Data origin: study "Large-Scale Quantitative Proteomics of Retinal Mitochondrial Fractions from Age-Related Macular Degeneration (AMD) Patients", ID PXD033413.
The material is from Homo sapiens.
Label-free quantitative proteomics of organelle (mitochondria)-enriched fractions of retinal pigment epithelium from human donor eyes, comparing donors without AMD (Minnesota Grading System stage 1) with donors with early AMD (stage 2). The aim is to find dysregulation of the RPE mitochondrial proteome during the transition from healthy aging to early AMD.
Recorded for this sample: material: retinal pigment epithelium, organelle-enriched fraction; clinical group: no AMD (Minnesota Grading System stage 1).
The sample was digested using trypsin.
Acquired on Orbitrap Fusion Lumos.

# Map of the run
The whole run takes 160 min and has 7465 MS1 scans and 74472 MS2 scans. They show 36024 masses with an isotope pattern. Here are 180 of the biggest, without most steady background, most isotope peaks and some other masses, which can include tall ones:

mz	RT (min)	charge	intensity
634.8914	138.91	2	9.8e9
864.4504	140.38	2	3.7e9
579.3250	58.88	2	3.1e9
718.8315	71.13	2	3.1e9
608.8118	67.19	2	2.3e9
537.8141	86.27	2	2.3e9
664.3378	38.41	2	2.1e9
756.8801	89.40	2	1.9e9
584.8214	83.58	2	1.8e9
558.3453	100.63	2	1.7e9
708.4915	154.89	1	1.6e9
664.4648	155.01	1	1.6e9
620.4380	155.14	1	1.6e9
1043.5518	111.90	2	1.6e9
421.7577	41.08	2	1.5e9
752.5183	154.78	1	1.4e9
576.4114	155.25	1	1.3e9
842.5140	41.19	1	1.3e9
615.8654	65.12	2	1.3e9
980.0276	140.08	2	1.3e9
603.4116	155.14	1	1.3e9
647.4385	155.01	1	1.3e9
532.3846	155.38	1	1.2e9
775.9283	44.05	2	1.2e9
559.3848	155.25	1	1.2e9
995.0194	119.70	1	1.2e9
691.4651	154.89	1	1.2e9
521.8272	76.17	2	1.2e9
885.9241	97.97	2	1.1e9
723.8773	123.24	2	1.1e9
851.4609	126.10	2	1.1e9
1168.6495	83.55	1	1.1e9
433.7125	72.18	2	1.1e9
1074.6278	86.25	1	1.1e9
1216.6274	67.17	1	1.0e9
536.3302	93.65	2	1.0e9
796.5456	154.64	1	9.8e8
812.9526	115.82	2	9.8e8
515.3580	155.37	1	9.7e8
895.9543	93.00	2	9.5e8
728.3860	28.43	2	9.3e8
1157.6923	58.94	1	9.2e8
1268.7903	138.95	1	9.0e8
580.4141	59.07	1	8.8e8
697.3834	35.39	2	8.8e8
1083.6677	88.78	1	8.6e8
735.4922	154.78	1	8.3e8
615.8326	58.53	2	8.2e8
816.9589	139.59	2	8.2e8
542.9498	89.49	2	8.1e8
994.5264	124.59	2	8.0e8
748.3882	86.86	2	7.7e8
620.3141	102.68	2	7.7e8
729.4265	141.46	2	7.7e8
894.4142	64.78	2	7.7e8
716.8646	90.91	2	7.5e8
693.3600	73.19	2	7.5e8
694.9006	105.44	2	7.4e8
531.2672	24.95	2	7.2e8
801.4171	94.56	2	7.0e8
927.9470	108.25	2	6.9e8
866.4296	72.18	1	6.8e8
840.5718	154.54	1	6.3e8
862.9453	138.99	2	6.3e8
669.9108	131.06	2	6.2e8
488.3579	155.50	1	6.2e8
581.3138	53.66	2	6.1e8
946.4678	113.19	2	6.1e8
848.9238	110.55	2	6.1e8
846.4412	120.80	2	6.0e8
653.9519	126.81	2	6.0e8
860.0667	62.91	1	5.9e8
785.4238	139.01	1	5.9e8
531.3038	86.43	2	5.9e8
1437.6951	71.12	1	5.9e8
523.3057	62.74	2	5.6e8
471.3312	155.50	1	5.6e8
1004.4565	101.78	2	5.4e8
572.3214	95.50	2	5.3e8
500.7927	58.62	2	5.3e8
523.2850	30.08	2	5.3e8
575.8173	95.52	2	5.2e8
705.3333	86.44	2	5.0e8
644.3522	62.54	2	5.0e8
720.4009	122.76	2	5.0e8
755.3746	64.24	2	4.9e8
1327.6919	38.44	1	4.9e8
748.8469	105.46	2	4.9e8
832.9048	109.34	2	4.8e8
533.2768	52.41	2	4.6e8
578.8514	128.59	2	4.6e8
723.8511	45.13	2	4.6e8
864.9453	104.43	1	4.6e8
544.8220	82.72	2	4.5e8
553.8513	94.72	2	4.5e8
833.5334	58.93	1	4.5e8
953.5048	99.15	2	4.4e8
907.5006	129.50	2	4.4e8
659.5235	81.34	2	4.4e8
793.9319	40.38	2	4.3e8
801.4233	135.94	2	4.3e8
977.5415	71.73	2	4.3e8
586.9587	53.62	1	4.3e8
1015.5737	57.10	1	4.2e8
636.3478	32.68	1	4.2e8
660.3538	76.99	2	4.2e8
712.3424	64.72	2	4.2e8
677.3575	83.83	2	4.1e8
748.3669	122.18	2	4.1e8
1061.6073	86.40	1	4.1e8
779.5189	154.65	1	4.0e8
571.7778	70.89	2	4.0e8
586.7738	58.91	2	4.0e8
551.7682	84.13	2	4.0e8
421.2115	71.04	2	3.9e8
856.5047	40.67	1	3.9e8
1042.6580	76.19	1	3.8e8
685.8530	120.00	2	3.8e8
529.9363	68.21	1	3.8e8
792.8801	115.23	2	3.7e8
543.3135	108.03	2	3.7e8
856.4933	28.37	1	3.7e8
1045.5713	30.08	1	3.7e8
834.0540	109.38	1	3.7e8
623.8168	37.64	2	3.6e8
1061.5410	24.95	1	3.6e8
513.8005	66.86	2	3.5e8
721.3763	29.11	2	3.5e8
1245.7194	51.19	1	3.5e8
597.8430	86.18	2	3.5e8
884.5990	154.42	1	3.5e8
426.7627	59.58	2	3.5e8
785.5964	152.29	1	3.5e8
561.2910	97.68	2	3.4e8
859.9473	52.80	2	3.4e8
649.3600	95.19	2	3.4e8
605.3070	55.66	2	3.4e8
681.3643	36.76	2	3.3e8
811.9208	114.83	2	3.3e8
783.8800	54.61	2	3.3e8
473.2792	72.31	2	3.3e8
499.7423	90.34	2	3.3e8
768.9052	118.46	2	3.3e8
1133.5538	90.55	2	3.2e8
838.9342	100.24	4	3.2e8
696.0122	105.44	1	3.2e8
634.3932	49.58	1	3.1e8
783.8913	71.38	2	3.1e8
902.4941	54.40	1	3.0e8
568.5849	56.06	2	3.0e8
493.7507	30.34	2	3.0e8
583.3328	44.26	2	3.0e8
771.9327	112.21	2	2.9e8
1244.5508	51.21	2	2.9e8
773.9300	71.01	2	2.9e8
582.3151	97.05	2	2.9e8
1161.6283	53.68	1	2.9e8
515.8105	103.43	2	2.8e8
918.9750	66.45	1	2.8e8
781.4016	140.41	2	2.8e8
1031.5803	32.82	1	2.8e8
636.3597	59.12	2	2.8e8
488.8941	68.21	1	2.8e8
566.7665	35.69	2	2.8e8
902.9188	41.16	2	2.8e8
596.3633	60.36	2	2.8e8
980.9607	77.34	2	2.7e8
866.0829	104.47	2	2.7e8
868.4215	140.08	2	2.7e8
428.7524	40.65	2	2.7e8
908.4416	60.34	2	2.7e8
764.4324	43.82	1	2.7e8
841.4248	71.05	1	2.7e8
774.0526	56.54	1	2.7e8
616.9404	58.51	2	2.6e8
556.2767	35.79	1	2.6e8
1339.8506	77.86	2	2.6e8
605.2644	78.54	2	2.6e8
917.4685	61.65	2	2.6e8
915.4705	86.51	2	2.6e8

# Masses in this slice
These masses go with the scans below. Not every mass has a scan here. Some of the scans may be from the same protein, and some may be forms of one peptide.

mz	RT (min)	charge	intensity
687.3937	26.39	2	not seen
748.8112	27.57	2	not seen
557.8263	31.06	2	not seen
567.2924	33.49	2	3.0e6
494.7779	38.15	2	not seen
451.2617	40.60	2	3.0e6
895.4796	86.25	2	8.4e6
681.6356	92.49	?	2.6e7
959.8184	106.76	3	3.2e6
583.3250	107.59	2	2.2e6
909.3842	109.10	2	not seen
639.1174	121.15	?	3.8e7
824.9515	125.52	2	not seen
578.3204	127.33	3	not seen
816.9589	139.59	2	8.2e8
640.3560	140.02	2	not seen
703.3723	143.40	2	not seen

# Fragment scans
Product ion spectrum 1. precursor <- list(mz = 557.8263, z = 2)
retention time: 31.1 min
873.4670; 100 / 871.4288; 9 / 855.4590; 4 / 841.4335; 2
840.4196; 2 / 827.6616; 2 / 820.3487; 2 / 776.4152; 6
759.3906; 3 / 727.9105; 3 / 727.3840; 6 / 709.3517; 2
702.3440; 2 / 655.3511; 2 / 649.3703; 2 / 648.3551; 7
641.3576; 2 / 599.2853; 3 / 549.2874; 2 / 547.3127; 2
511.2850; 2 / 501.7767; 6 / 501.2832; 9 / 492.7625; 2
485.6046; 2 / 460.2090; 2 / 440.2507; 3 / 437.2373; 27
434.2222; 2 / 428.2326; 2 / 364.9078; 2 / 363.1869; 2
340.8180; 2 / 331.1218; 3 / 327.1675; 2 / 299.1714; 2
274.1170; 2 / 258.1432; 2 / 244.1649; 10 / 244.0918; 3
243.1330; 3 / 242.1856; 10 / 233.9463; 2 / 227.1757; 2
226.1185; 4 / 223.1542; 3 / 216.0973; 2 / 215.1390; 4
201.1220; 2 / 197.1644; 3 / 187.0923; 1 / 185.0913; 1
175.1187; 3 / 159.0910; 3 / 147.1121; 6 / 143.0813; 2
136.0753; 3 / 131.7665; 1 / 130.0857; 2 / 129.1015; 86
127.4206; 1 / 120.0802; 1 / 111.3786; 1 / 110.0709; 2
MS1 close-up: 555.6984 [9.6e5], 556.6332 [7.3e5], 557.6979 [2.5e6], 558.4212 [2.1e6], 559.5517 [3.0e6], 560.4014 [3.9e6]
Sequences that fit:
1. IKPQTLASEK (confidence 99%)
Protein: Peroxiredoxin-like 2A (PRXL2A, Q9BRX8)
Ion assignments: y1-H2O = 129.10 | y1-NH3 = 130.09 | y1 = 147.11 | int. TL = 215.14 | int. PQ = 226.12 | b2 = 242.19 | y2-H2O = 258.14 | int. PQT = 327.17 | y3 = 363.19 | y8-H2O^2+ = 428.23 | y4 = 434.22 | y8^2+ = 437.24 | int. PQTL = 440.25 | y9^2+ = 501.28 | int. PQTLA = 511.29 | y5 = 547.31 | y6 = 648.36 | y7-NH3 = 759.39 | y7 = 776.42 | y8-H2O = 855.46 | y8 = 873.47

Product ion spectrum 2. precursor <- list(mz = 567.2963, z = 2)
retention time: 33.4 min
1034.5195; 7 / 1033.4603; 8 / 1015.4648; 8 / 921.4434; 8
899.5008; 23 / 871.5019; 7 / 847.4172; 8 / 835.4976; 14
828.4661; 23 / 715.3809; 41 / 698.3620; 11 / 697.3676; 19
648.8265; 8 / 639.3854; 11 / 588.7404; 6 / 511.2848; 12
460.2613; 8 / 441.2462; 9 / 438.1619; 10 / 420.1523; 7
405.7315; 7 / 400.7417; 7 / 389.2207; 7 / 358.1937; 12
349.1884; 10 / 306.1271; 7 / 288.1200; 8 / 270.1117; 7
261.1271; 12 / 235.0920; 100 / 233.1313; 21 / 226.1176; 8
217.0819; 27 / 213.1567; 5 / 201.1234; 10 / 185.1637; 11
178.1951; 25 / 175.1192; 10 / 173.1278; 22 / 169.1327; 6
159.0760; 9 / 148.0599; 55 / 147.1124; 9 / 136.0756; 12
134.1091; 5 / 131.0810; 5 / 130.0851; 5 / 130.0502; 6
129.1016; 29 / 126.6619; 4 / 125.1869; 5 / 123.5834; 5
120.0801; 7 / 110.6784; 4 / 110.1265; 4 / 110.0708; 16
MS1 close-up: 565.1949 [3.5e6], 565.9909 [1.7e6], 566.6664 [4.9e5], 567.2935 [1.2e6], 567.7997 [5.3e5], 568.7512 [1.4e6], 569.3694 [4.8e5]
Sequences that fit:
1. M(+15.99)IKPQTLASE (confidence 99%)
Protein: Peroxiredoxin-like 2A (PRXL2A, Q9BRX8)
Ion assignments: y1-H2O = 130.05 | int. AS-CO = 131.08 | y1 = 148.06 | int. AS = 159.08 | y2-H2O = 217.08 | int. PQ = 226.12 | a2 = 233.13 | y2 = 235.09 | b2 = 261.13 | y3-H2O = 288.12 | y3 = 306.13 | b6-H2O^2+ = 349.19 | b6^2+ = 358.19 | b3 = 389.22 | b7-H2O^2+ = 405.73 | b8-H2O^2+ = 441.25 | int. PQTLA = 511.28 | b6-H2O = 697.37 | b6 = 715.38 | b7 = 828.47 | b8-CH4SO = 835.50 | a8 = 871.50 | b8 = 899.50

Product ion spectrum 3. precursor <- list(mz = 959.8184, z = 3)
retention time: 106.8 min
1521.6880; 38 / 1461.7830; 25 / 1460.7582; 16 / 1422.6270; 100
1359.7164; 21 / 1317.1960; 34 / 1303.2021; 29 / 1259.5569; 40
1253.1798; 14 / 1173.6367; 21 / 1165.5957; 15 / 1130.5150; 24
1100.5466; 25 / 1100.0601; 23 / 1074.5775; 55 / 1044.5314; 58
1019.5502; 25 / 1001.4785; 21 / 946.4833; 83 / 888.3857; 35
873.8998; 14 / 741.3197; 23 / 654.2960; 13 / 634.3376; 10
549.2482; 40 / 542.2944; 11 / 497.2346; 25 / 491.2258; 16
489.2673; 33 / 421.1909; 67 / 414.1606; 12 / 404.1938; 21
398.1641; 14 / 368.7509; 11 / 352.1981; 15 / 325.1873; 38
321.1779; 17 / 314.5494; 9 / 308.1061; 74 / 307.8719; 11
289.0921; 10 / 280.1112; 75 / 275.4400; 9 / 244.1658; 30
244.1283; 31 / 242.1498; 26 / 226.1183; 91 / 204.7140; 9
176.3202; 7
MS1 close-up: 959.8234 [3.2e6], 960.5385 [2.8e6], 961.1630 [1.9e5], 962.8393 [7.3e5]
Sequences that fit:
1. C(+57.02)FLQLQPDNSTLTWVKPTTASPASSK (confidence 90%)
Protein: 1-phosphatidylinositol 4,5-bisphosphate phosphodiesterase epsilon-1 (PLCE1, Q9P212)
Ion assignments: a2 = 280.11 | b2 = 308.11 | y3 = 321.18 | int. PDNS = 414.16 | b3 = 421.19 | y5 = 489.27 | b4 = 549.25 | y10 = 946.48 | y20^2+ = 1044.53 | y11 = 1074.58 | y21-NH3^2+ = 1100.06 | y12 = 1173.64 | y13 = 1359.72 | y14 = 1460.76

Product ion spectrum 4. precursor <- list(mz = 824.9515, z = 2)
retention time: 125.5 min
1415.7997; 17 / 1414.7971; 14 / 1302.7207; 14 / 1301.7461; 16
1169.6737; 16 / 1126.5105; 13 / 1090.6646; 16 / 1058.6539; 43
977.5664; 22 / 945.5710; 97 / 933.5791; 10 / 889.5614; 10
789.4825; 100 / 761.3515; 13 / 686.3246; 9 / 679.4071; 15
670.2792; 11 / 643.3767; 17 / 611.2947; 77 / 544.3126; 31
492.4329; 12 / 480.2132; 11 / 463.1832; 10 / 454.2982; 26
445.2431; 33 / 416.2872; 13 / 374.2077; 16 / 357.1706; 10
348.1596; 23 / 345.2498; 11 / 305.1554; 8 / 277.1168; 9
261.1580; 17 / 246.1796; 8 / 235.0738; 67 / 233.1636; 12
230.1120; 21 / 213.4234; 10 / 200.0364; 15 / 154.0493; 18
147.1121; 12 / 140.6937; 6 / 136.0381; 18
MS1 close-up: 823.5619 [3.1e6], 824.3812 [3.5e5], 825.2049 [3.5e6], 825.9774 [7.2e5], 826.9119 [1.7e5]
Sequences that fit:
1. SM(+15.99)LDQLGVPLYAVVK (confidence 99%)
Protein: Peroxiredoxin-like 2A (PRXL2A, Q9BRX8)
Ion assignments: y1 = 147.11 | b2 = 235.07 | y2 = 246.18 | y3 = 345.25 | b3 = 348.16 | int. PLY = 374.21 | y4 = 416.29 | int. PLYA = 445.24 | b4 = 463.18 | int. PLYAV = 544.31 | int. PLYAVV = 643.38 | b6-H2O = 686.32 | b7 = 761.35 | y7 = 789.48 | y9 = 945.57 | y10 = 1058.65 | y11-NH3 = 1169.67 | y12 = 1301.75

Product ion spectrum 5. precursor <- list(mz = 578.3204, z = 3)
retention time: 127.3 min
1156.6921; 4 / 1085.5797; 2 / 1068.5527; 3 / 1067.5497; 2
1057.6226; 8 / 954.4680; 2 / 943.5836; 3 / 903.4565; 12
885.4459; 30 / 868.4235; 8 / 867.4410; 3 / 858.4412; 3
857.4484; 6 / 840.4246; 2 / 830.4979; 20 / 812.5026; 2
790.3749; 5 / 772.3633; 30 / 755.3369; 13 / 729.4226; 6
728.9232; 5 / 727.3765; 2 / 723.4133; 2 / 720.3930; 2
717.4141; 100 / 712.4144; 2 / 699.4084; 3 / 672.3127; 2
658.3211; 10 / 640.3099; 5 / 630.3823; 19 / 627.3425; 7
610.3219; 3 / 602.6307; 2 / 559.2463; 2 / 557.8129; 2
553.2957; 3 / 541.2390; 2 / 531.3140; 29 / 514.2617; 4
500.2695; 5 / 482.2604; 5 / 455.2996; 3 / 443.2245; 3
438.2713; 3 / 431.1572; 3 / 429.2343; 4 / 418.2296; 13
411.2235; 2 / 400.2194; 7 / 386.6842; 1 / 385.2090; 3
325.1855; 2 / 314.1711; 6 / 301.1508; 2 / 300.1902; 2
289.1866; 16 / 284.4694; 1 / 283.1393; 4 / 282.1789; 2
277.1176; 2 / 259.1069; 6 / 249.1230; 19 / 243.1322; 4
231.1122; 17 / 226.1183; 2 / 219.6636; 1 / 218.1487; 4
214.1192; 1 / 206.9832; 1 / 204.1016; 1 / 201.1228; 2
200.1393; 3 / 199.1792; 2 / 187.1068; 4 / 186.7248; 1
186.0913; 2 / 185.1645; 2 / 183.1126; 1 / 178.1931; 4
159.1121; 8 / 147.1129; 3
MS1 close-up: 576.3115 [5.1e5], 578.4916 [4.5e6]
Sequences that fit:
1. EFGDKVNLLSVLEAAK (confidence 99%)
Protein: Peroxiredoxin-like 2A (PRXL2A, Q9BRX8)
Ion assignments: y1 = 147.11 | int. SV-CO = 159.11 | int. SV = 187.11 | y2-H2O = 200.14 | y2-NH3 = 201.12 | int. VN = 214.12 | y2 = 218.15 | int. LE = 243.13 | a2 = 249.12 | b2-H2O = 259.11 | b2 = 277.12 | int. LSV-H2O = 282.18 | y3 = 289.19 | int. LSV = 300.19 | int. GDK = 301.15 | int. LEA = 314.17 | int. LEAA = 385.21 | b7-H2O^2+ = 386.68 | y4-H2O = 400.22 | y4 = 418.23 | int. SVLE = 429.23 | b4-H2O = 431.16 | b8-H2O^2+ = 443.22 | int. KVNL = 455.30 | y5 = 531.31 | b5-H2O = 559.25 | y6 = 630.38 | b6-H2O = 658.32 | y7-H2O = 699.41 | y7 = 717.41 | y14^2+ = 728.92 | y14^2+ 13C = 729.42 | b7-H2O = 772.36 | b7 = 790.37 | y8 = 830.50 | b8-H2O = 885.45 | b8 = 903.46 | y9 = 943.58 | y10 = 1057.62 | y11 = 1156.69

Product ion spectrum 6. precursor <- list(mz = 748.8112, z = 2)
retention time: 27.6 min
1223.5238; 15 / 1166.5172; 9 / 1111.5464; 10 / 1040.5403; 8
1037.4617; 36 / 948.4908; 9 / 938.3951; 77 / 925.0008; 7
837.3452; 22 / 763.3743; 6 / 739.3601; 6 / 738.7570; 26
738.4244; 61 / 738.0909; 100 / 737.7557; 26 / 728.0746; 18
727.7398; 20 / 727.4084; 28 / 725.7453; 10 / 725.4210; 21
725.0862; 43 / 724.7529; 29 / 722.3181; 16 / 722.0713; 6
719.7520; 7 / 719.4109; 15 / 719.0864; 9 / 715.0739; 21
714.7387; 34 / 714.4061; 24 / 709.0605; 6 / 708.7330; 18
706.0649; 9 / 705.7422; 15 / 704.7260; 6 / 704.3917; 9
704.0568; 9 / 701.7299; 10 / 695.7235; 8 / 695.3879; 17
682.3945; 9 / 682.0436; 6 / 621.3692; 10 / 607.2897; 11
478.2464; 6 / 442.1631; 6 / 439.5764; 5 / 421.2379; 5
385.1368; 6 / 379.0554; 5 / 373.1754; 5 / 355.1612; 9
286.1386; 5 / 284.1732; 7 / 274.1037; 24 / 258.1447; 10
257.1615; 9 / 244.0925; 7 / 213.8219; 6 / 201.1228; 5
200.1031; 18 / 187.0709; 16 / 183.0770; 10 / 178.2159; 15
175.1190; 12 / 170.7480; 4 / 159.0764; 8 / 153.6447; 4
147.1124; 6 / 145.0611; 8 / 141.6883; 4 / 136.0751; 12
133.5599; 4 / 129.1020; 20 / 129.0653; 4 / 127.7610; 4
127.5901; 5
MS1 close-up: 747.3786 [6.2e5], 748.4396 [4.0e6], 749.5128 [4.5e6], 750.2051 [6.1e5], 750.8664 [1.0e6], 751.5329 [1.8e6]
Sequences that fit:
1. GESGEVTDDEMATR (confidence 99%)
Protein: 1-phosphatidylinositol 4,5-bisphosphate phosphodiesterase epsilon-1 (PLCE1, Q9P212)
Ion assignments: a2 = 159.08 | y1 = 175.12 | b2 = 187.07 | b3 = 274.10 | int. GEV = 286.14 | int. SGEV = 373.18 | b5-H2O = 442.16 | y4 = 478.25 | y5 = 607.29 | y6 = 722.32 | y7 = 837.35 | y8 = 938.40 | y9 = 1037.46 | y10 = 1166.52 | y11 = 1223.52

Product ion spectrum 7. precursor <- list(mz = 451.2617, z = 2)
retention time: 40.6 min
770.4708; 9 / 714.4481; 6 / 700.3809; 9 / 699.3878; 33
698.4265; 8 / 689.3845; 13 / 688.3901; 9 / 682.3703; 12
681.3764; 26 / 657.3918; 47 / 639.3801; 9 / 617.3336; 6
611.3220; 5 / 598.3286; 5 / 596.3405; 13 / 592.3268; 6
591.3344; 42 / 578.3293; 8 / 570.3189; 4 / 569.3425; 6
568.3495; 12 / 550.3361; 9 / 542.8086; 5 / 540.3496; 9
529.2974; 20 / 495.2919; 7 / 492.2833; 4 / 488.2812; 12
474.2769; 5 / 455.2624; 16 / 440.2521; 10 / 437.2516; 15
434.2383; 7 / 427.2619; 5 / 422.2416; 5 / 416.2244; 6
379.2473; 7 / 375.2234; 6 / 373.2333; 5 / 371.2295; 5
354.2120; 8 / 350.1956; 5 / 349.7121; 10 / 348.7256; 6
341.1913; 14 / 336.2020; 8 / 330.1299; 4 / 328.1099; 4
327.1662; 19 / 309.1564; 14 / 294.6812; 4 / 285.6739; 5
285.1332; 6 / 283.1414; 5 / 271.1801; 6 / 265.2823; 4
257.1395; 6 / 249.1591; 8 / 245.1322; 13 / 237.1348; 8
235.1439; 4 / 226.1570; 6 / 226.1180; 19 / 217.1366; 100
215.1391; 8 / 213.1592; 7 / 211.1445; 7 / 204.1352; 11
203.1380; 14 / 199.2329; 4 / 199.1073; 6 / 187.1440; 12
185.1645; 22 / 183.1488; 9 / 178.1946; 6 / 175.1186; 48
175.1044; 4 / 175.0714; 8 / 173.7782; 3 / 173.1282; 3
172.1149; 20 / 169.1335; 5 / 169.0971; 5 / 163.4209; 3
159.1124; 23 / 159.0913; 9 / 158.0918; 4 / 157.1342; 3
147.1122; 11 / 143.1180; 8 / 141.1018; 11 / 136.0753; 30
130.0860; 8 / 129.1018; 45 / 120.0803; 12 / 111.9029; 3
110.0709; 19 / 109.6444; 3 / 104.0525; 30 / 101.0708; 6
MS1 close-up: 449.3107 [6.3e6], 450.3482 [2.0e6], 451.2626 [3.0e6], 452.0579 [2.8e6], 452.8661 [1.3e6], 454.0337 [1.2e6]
Sequences that fit:
1. MIKPQTLA (confidence 95%)
Protein: Peroxiredoxin-like 2A (PRXL2A, Q9BRX8)
Ion assignments: immonium Q = 101.07 | immonium M = 104.05 | y2 = 203.14 | a2 = 217.14 | b2 = 245.13 | int. PQT-H2O = 309.16 | int. PQT = 327.17 | b6-H2O^2+ = 341.19 | b6^2+ = 350.20 | int. KPQ = 354.21 | b3 = 373.23 | int. PQTL = 440.25 | int. KPQT = 455.26 | y5 = 529.30 | b5 = 598.33 | y6-H2O = 639.38 | y6 = 657.39 | b6-H2O = 681.38 | b6-NH3 = 682.37 | b6 = 699.39 | y7 = 770.47

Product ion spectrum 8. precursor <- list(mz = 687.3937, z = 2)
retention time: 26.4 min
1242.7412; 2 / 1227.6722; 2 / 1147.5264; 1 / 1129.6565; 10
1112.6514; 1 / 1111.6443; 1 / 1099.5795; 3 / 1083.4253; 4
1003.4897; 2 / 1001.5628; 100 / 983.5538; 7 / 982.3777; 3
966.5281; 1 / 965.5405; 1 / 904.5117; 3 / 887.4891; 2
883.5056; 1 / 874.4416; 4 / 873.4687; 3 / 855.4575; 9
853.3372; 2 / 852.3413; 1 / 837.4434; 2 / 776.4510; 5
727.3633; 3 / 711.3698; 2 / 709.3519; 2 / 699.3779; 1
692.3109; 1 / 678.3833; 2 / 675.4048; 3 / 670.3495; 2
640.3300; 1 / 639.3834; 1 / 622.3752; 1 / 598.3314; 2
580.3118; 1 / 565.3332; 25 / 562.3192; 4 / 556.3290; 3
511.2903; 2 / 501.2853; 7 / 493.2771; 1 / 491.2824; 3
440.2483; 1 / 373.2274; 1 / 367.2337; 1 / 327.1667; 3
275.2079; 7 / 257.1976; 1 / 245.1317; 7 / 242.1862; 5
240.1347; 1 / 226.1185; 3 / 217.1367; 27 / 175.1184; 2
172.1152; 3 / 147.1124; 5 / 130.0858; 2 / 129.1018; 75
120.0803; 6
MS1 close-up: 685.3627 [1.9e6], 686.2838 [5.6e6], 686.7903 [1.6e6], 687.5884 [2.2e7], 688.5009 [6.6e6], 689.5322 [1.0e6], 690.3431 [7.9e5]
Compared with scan 7, this peptide measures about 472.26 Da heavier. The peaks in common include scan 7's b2 and b3. Moved by the same mass: that scan's y2 to 675.40 (y6 here), y5 to 1001.56 (y9 here), y6 to 1129.66 (y10 here), y7 to 1242.74 (y11 here).
Sequences that fit:
1. MIKPQTLASEKK (confidence 99%)
Protein: Peroxiredoxin-like 2A (PRXL2A, Q9BRX8)
Ion assignments: y1-H2O = 129.10 | y1-NH3 = 130.09 | y1 = 147.11 | a2 = 217.14 | int. PQ = 226.12 | int. IK = 242.19 | b2 = 245.13 | y2-H2O = 257.20 | y2 = 275.21 | int. PQT = 327.17 | b3 = 373.23 | int. PQTL = 440.25 | y4 = 491.28 | y9^2+ = 501.29 | int. PQTLA = 511.29 | y10-H2O^2+ = 556.33 | y5 = 562.32 | y10^2+ = 565.33 | y6 = 675.40 | precursor-H2O^2+ = 678.38 | y7 = 776.45 | b8 = 883.51 | y8-NH3 = 887.49 | y8 = 904.51 | y9-H2O = 983.55 | y9 = 1001.56 | b10 = 1099.58 | y10-H2O = 1111.64 | y10-H2O 13C = 1112.65 | y10 = 1129.66 | b11 = 1227.67 | y11 = 1242.74

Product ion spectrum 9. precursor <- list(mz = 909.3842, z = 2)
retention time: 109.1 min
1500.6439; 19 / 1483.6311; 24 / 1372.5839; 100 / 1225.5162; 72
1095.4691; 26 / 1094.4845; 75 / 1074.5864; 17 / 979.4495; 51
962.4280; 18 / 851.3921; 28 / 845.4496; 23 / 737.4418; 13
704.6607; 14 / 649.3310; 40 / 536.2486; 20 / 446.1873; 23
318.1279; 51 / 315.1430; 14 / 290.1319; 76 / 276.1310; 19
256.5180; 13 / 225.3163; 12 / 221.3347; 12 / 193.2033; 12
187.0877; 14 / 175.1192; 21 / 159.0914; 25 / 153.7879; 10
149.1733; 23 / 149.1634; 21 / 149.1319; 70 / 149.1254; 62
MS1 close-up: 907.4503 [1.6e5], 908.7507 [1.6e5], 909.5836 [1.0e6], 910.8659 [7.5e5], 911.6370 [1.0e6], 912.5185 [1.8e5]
Sequences that fit:
1. MWQFMDQSDIETMR (confidence 99%)
Protein: 1-phosphatidylinositol 4,5-bisphosphate phosphodiesterase epsilon-1 (PLCE1, Q9P212)
Ion assignments: immonium W = 159.09 | y1 = 175.12 | a2 = 290.13 | int. WQ = 315.14 | b2 = 318.13 | b3 = 446.19 | y4 = 536.25 | y5 = 649.33 | y7 = 851.39 | y8-NH3 = 962.43 | y8 = 979.45 | y9 = 1094.48 | y10 = 1225.52 | y11 = 1372.58 | y12 = 1500.64

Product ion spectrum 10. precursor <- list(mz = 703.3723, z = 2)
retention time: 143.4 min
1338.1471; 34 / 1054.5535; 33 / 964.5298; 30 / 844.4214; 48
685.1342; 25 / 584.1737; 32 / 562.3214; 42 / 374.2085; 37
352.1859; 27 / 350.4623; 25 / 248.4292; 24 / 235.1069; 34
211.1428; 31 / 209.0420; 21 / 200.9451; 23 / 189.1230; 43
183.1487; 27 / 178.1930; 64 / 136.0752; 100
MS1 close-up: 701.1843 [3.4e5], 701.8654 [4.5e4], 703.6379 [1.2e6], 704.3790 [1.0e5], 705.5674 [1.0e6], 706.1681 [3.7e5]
Sequences that fit:
1. SMLDQLGVPLYAV (confidence 90%)
Protein: Peroxiredoxin-like 2A (PRXL2A, Q9BRX8)
Ion assignments: immonium Y = 136.08 | int. PL-CO = 183.15 | y2 = 189.12 | int. PL = 211.14 | int. YA = 235.11 | y3 = 352.19 | int. PLY = 374.21 | y5 = 562.32 | b8 = 844.42 | b10 = 1054.55

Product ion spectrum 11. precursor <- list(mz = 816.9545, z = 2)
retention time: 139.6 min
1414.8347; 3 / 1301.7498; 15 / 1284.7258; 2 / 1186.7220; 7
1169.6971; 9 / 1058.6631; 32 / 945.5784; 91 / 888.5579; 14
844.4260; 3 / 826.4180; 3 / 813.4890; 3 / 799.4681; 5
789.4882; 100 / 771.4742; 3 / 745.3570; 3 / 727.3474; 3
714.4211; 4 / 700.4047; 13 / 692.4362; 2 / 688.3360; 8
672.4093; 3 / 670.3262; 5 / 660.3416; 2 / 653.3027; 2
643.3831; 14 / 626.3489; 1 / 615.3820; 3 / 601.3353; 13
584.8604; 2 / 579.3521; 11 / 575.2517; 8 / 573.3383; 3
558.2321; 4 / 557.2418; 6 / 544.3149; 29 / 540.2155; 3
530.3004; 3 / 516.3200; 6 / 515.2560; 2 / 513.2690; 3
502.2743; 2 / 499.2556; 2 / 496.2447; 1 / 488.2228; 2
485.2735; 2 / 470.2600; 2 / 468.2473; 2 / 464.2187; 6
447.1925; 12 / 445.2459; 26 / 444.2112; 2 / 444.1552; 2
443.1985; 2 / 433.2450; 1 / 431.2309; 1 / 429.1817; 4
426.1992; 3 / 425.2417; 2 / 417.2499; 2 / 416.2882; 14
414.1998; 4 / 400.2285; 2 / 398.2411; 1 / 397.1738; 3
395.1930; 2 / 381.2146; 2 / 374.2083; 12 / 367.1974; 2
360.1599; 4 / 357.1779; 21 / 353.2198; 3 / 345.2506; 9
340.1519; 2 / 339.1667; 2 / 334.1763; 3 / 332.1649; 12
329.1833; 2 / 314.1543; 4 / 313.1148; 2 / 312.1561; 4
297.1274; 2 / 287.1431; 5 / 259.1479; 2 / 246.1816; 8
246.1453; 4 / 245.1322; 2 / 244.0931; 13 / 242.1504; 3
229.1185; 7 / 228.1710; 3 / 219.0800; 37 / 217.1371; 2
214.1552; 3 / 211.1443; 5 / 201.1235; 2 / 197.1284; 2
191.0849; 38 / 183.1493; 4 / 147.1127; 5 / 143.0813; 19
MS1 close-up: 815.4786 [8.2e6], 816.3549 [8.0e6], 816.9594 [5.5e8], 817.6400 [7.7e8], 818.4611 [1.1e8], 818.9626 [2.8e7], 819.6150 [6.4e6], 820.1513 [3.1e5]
Relative to scan 4, the neutral mass is about 15.99 Da lighter. The peaks in common include that scan's y1, y2, y3, y4, y7, y9, y10 and y12. Shifted by that mass: that scan's b2 to 219.08, b3 to 332.16, b4 to 447.19, b7 to 745.36.
Sequences that fit:
1. SMLDQLGVPLYAVVK (confidence 99%)
Protein: Peroxiredoxin-like 2A (PRXL2A, Q9BRX8)
Ion assignments: y1 = 147.11 | int. PL-CO = 183.15 | a2 = 191.08 | int. VP = 197.13 | int. LD-CO = 201.12 | int. PL = 211.14 | int. QL-CO = 214.16 | int. ML-CO = 217.14 | b2 = 219.08 | y2-H2O = 228.17 | int. LD = 229.12 | int. QL = 242.15 | int. DQ = 244.09 | int. ML = 245.13 | y2 = 246.18 | b3-H2O = 314.15 | b3 = 332.16 | int. YAV = 334.18 | y3 = 345.25 | int. LDQ = 357.18 | int. MLD = 360.16 | int. PLY = 374.21 | int. QLGV = 398.24 | int. DQLG = 414.20 | y4 = 416.29 | b4-H2O = 429.18 | int. YAVV = 433.25 | int. PLYA = 445.25 | b4 = 447.19 | int. LDQL = 470.26 | int. PLYAV = 544.31 | b5-H2O = 557.24 | b5 = 575.25 | y5 = 579.35 | int. PLYAVV = 643.38 | a6 = 660.34 | b6-H2O = 670.33 | b6 = 688.34 | y6 = 692.44 | b7-H2O = 727.35 | b7 = 745.36 | y7 = 789.49 | b8-H2O = 826.42 | b8 = 844.43 | y8 = 888.56 | y9 = 945.58 | y10 = 1058.66 | y11-NH3 = 1169.70 | y11 = 1186.72 | y12-NH3 = 1284.73 | y12 = 1301.75 | y13 = 1414.83

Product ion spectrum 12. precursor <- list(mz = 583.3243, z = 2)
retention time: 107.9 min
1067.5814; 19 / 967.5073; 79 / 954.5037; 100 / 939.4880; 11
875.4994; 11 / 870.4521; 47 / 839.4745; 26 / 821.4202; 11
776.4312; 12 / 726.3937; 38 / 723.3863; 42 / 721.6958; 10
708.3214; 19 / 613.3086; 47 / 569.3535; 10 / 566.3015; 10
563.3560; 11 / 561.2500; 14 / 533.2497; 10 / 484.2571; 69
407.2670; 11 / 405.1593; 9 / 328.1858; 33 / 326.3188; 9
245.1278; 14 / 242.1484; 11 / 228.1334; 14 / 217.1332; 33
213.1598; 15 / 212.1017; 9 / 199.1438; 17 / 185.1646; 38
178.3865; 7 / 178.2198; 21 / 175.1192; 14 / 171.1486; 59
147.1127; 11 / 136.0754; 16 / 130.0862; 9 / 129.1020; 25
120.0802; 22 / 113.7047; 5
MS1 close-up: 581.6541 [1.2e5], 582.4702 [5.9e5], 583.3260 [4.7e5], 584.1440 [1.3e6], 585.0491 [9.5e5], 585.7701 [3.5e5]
Sequences that fit:
1. VVPFC(+57.02)GVFLK (confidence 99%)
Protein: 1-phosphatidylinositol 4,5-bisphosphate phosphodiesterase epsilon-1 (PLCE1, Q9P212)
Ion assignments: immonium F = 120.08 | y1-H2O = 129.10 | y1-NH3 = 130.09 | y1 = 147.11 | a2 = 171.15 | b2 = 199.14 | int. PFC(+57.02) = 405.16 | y3 = 407.27 | y8^2+ = 484.26 | int. PFC(+57.02)GV = 561.25 | y5 = 563.36 | int. PFC(+57.02)GVF = 708.32 | y6 = 723.39 | y7 = 870.45 | y8 = 967.51

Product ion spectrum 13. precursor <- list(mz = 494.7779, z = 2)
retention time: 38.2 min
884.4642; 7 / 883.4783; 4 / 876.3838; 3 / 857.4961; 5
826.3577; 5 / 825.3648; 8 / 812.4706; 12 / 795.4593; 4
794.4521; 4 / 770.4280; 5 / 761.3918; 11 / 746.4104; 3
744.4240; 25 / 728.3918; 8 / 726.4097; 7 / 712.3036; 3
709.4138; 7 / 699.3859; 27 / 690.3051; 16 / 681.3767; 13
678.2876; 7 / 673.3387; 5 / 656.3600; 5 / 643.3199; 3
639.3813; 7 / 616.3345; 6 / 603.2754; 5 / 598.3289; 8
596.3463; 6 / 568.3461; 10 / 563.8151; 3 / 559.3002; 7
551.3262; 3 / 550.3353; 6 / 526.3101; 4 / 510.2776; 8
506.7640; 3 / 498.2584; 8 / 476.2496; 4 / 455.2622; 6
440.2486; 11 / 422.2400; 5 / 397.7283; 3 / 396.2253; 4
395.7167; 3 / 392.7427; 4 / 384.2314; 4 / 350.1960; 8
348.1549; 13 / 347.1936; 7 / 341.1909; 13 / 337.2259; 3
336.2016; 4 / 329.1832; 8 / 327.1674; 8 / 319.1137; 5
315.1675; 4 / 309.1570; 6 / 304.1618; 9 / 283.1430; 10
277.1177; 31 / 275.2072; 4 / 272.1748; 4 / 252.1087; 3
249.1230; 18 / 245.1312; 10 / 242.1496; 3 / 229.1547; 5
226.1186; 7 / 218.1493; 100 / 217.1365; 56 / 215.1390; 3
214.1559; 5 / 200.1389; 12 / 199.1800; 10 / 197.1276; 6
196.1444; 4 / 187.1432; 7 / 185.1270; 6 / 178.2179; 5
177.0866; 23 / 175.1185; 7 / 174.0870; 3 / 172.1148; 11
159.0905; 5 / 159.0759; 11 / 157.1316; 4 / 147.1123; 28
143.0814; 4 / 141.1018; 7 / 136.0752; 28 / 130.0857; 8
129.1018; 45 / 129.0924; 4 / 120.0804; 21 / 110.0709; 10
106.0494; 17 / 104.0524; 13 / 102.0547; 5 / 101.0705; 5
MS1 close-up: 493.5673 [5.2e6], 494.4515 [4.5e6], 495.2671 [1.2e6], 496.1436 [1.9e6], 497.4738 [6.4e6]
Against scan 7, this peptide measures about 87.03 Da heavier. The peaks in common include that scan's b2, b5, b6 and b6^2+. Moved by the same mass: that scan's y5 to 616.33 (y6 here), y6 to 744.42 (y7 here), y7 to 857.50 (y8 here).
Sequences that fit:
1. MIKPQTLAS (confidence 99%)
Protein: Peroxiredoxin-like 2A (PRXL2A, Q9BRX8)
Ion assignments: immonium Q = 101.07 | immonium M = 104.05 | y1 = 106.05 | y2-H2O = 159.08 | y2 = 177.09 | a2 = 217.14 | b2 = 245.13 | int. PQT-H2O = 309.16 | int. PQT = 327.17 | b6-H2O^2+ = 341.19 | b6^2+ = 350.20 | b7-H2O^2+ = 397.73 | int. PQTL = 440.25 | int. KPQT = 455.26 | b5 = 598.33 | y6 = 616.33 | b6-H2O = 681.38 | b6 = 699.39 | y7-H2O = 726.41 | y7 = 744.42 | b7-H2O = 794.45 | b7-H2O 13C = 795.46 | b7 = 812.47 | y8 = 857.50

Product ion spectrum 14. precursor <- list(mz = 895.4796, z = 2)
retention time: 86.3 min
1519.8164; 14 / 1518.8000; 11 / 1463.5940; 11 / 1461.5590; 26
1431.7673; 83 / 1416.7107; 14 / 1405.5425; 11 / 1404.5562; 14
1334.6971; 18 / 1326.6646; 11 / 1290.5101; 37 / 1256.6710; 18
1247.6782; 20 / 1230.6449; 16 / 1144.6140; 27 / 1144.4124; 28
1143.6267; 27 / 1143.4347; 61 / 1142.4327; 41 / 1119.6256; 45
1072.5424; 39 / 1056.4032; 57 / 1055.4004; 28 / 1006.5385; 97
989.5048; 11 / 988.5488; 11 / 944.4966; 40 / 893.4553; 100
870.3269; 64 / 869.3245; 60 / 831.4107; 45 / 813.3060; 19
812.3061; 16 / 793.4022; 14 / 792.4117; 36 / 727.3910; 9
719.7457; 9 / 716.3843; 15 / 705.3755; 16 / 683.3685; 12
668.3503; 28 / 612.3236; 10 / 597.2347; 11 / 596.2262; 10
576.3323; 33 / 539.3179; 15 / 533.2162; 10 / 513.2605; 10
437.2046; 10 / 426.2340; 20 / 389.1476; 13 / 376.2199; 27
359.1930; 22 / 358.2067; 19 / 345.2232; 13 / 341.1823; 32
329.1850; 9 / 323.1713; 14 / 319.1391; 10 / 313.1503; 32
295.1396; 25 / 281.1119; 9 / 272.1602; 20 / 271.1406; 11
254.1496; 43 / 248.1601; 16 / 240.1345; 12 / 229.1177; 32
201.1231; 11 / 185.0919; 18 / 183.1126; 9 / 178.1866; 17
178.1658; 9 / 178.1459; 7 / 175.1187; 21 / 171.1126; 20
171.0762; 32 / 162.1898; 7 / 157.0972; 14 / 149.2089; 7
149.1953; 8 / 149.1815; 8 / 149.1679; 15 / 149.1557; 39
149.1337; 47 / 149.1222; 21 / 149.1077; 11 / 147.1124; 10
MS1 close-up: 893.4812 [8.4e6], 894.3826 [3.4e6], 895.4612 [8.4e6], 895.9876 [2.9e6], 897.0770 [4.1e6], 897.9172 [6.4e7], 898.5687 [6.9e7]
Sequences that fit:
1. GLTSPSQLLTSESIQTK (confidence 99%)
Protein: 1-phosphatidylinositol 4,5-bisphosphate phosphodiesterase epsilon-1 (PLCE1, Q9P212)
Ion assignments: y1 = 147.11 | b2 = 171.11 | y2 = 248.16 | b3-H2O = 254.15 | b3 = 272.16 | int. PSQ-H2O = 295.14 | int. PSQ = 313.15 | b4-H2O = 341.18 | y3-H2O = 358.21 | b4 = 359.19 | y3 = 376.22 | int. PSQL = 426.23 | int. PSQLL = 539.32 | y5 = 576.33 | y6 = 705.38 | y13^2+ = 716.38 | y7 = 792.41 | y8 = 893.46 | y9-NH3 = 989.50 | y9 = 1006.54 | y10 = 1119.63 | y11-NH3 = 1230.64 | y11 = 1247.68 | y13 = 1431.77 | y14 = 1518.80 | y14 13C = 1519.82
Probable second peptide in the scan: LDVGNFSWGSEC(+57.02)C(+57.02)TR, 2+, precursor 894.38. Ions: y1 = 175.12 | b2 = 229.12 | y4 = 596.23 | y6 = 812.31 | y7 = 869.32 | y8 = 1055.40 | y9 = 1142.43

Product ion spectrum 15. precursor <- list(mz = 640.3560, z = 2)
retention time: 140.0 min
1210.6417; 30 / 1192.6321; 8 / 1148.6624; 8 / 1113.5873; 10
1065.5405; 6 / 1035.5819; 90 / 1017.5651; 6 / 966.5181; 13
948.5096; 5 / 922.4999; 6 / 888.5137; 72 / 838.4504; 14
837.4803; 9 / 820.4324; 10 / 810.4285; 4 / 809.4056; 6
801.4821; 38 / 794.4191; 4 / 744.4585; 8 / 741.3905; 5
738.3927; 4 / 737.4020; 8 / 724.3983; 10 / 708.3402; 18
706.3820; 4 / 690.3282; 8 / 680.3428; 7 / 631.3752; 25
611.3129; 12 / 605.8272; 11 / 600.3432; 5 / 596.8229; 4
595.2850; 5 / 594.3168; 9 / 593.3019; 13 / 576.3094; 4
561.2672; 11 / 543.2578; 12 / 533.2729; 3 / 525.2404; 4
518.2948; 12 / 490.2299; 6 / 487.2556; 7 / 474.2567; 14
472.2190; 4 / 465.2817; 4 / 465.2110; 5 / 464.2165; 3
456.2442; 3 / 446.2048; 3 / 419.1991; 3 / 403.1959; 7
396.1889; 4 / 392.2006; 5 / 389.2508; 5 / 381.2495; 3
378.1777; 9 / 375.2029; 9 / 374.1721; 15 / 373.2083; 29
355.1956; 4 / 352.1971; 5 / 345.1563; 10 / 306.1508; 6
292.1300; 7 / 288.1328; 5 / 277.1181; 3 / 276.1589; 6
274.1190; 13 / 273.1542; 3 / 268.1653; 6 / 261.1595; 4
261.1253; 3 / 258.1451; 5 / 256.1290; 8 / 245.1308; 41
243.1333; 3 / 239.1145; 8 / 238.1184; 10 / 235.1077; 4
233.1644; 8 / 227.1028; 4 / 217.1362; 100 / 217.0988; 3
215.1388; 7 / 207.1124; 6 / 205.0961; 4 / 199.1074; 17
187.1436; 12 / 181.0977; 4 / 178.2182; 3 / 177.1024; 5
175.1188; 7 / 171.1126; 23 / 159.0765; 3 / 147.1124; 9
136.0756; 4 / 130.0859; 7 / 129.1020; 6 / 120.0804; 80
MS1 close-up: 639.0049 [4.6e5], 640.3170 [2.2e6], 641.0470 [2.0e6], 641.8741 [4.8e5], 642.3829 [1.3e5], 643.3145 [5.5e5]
Sequences that fit:
1. MLFSGLLELTR (confidence 99%)
Protein: 1-phosphatidylinositol 4,5-bisphosphate phosphodiesterase epsilon-1 (PLCE1, Q9P212)
Ion assignments: immonium F = 120.08 | int. GL = 171.11 | y1 = 175.12 | int. LT-CO = 187.14 | int. FS-CO = 207.11 | int. LT = 215.14 | int. FS-H2O = 217.10 | a2 = 217.14 | int. LF-CO = 233.16 | int. FS = 235.11 | int. LE = 243.13 | b2 = 245.13 | int. SGL = 258.15 | int. LF = 261.16 | int. FSG-H2O = 274.12 | int. FSG = 292.13 | y3 = 389.25 | b3 = 392.20 | y4 = 518.29 | y5 = 631.38 | y6 = 744.46 | y7 = 801.48 | y8 = 888.51 | y9-H2O = 1017.57 | y9 = 1035.58 | y10 = 1148.66

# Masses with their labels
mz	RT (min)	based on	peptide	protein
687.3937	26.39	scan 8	MIKPQTLASEKK	PRXL2A
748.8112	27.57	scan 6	GESGEVTDDEMATR	PLCE1
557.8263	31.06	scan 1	IKPQTLASEK	PRXL2A
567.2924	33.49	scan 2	M(+15.99)IKPQTLASE	PRXL2A
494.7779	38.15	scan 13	MIKPQTLAS	PRXL2A
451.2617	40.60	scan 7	MIKPQTLA	PRXL2A
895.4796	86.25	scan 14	GLTSPSQLLTSESIQTK	PLCE1
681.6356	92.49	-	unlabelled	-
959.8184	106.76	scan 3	C(+57.02)FLQLQPDNSTLTWVKPTTASPASSK	PLCE1
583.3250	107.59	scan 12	VVPFC(+57.02)GVFLK	PLCE1
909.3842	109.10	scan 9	MWQFMDQSDIETMR	PLCE1
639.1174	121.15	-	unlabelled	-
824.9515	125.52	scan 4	SM(+15.99)LDQLGVPLYAVVK	PRXL2A
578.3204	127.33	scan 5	EFGDKVNLLSVLEAAK	PRXL2A
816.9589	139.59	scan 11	SMLDQLGVPLYAVVK	PRXL2A
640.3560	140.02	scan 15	MLFSGLLELTR	PLCE1
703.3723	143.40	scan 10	SMLDQLGVPLYAV	PRXL2A

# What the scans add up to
- Scans 1, 2, 4, 5, 7, 8, 10, 11 and 13: 8 peptides of Peroxiredoxin-like 2A (PRXL2A, Q9BRX8). These scans cover residues 100-114 and 202-229 of its 229 residues.
- Scans 3, 6, 9, 12, 14 and 15: 6 peptides of 1-phosphatidylinositol 4,5-bisphosphate phosphodiesterase epsilon-1 (PLCE1, Q9P212). These scans cover residues 659-672, 702-711, 880-905, 997-1007, 1094-1107 and 2268-2284 of its 2302 residues.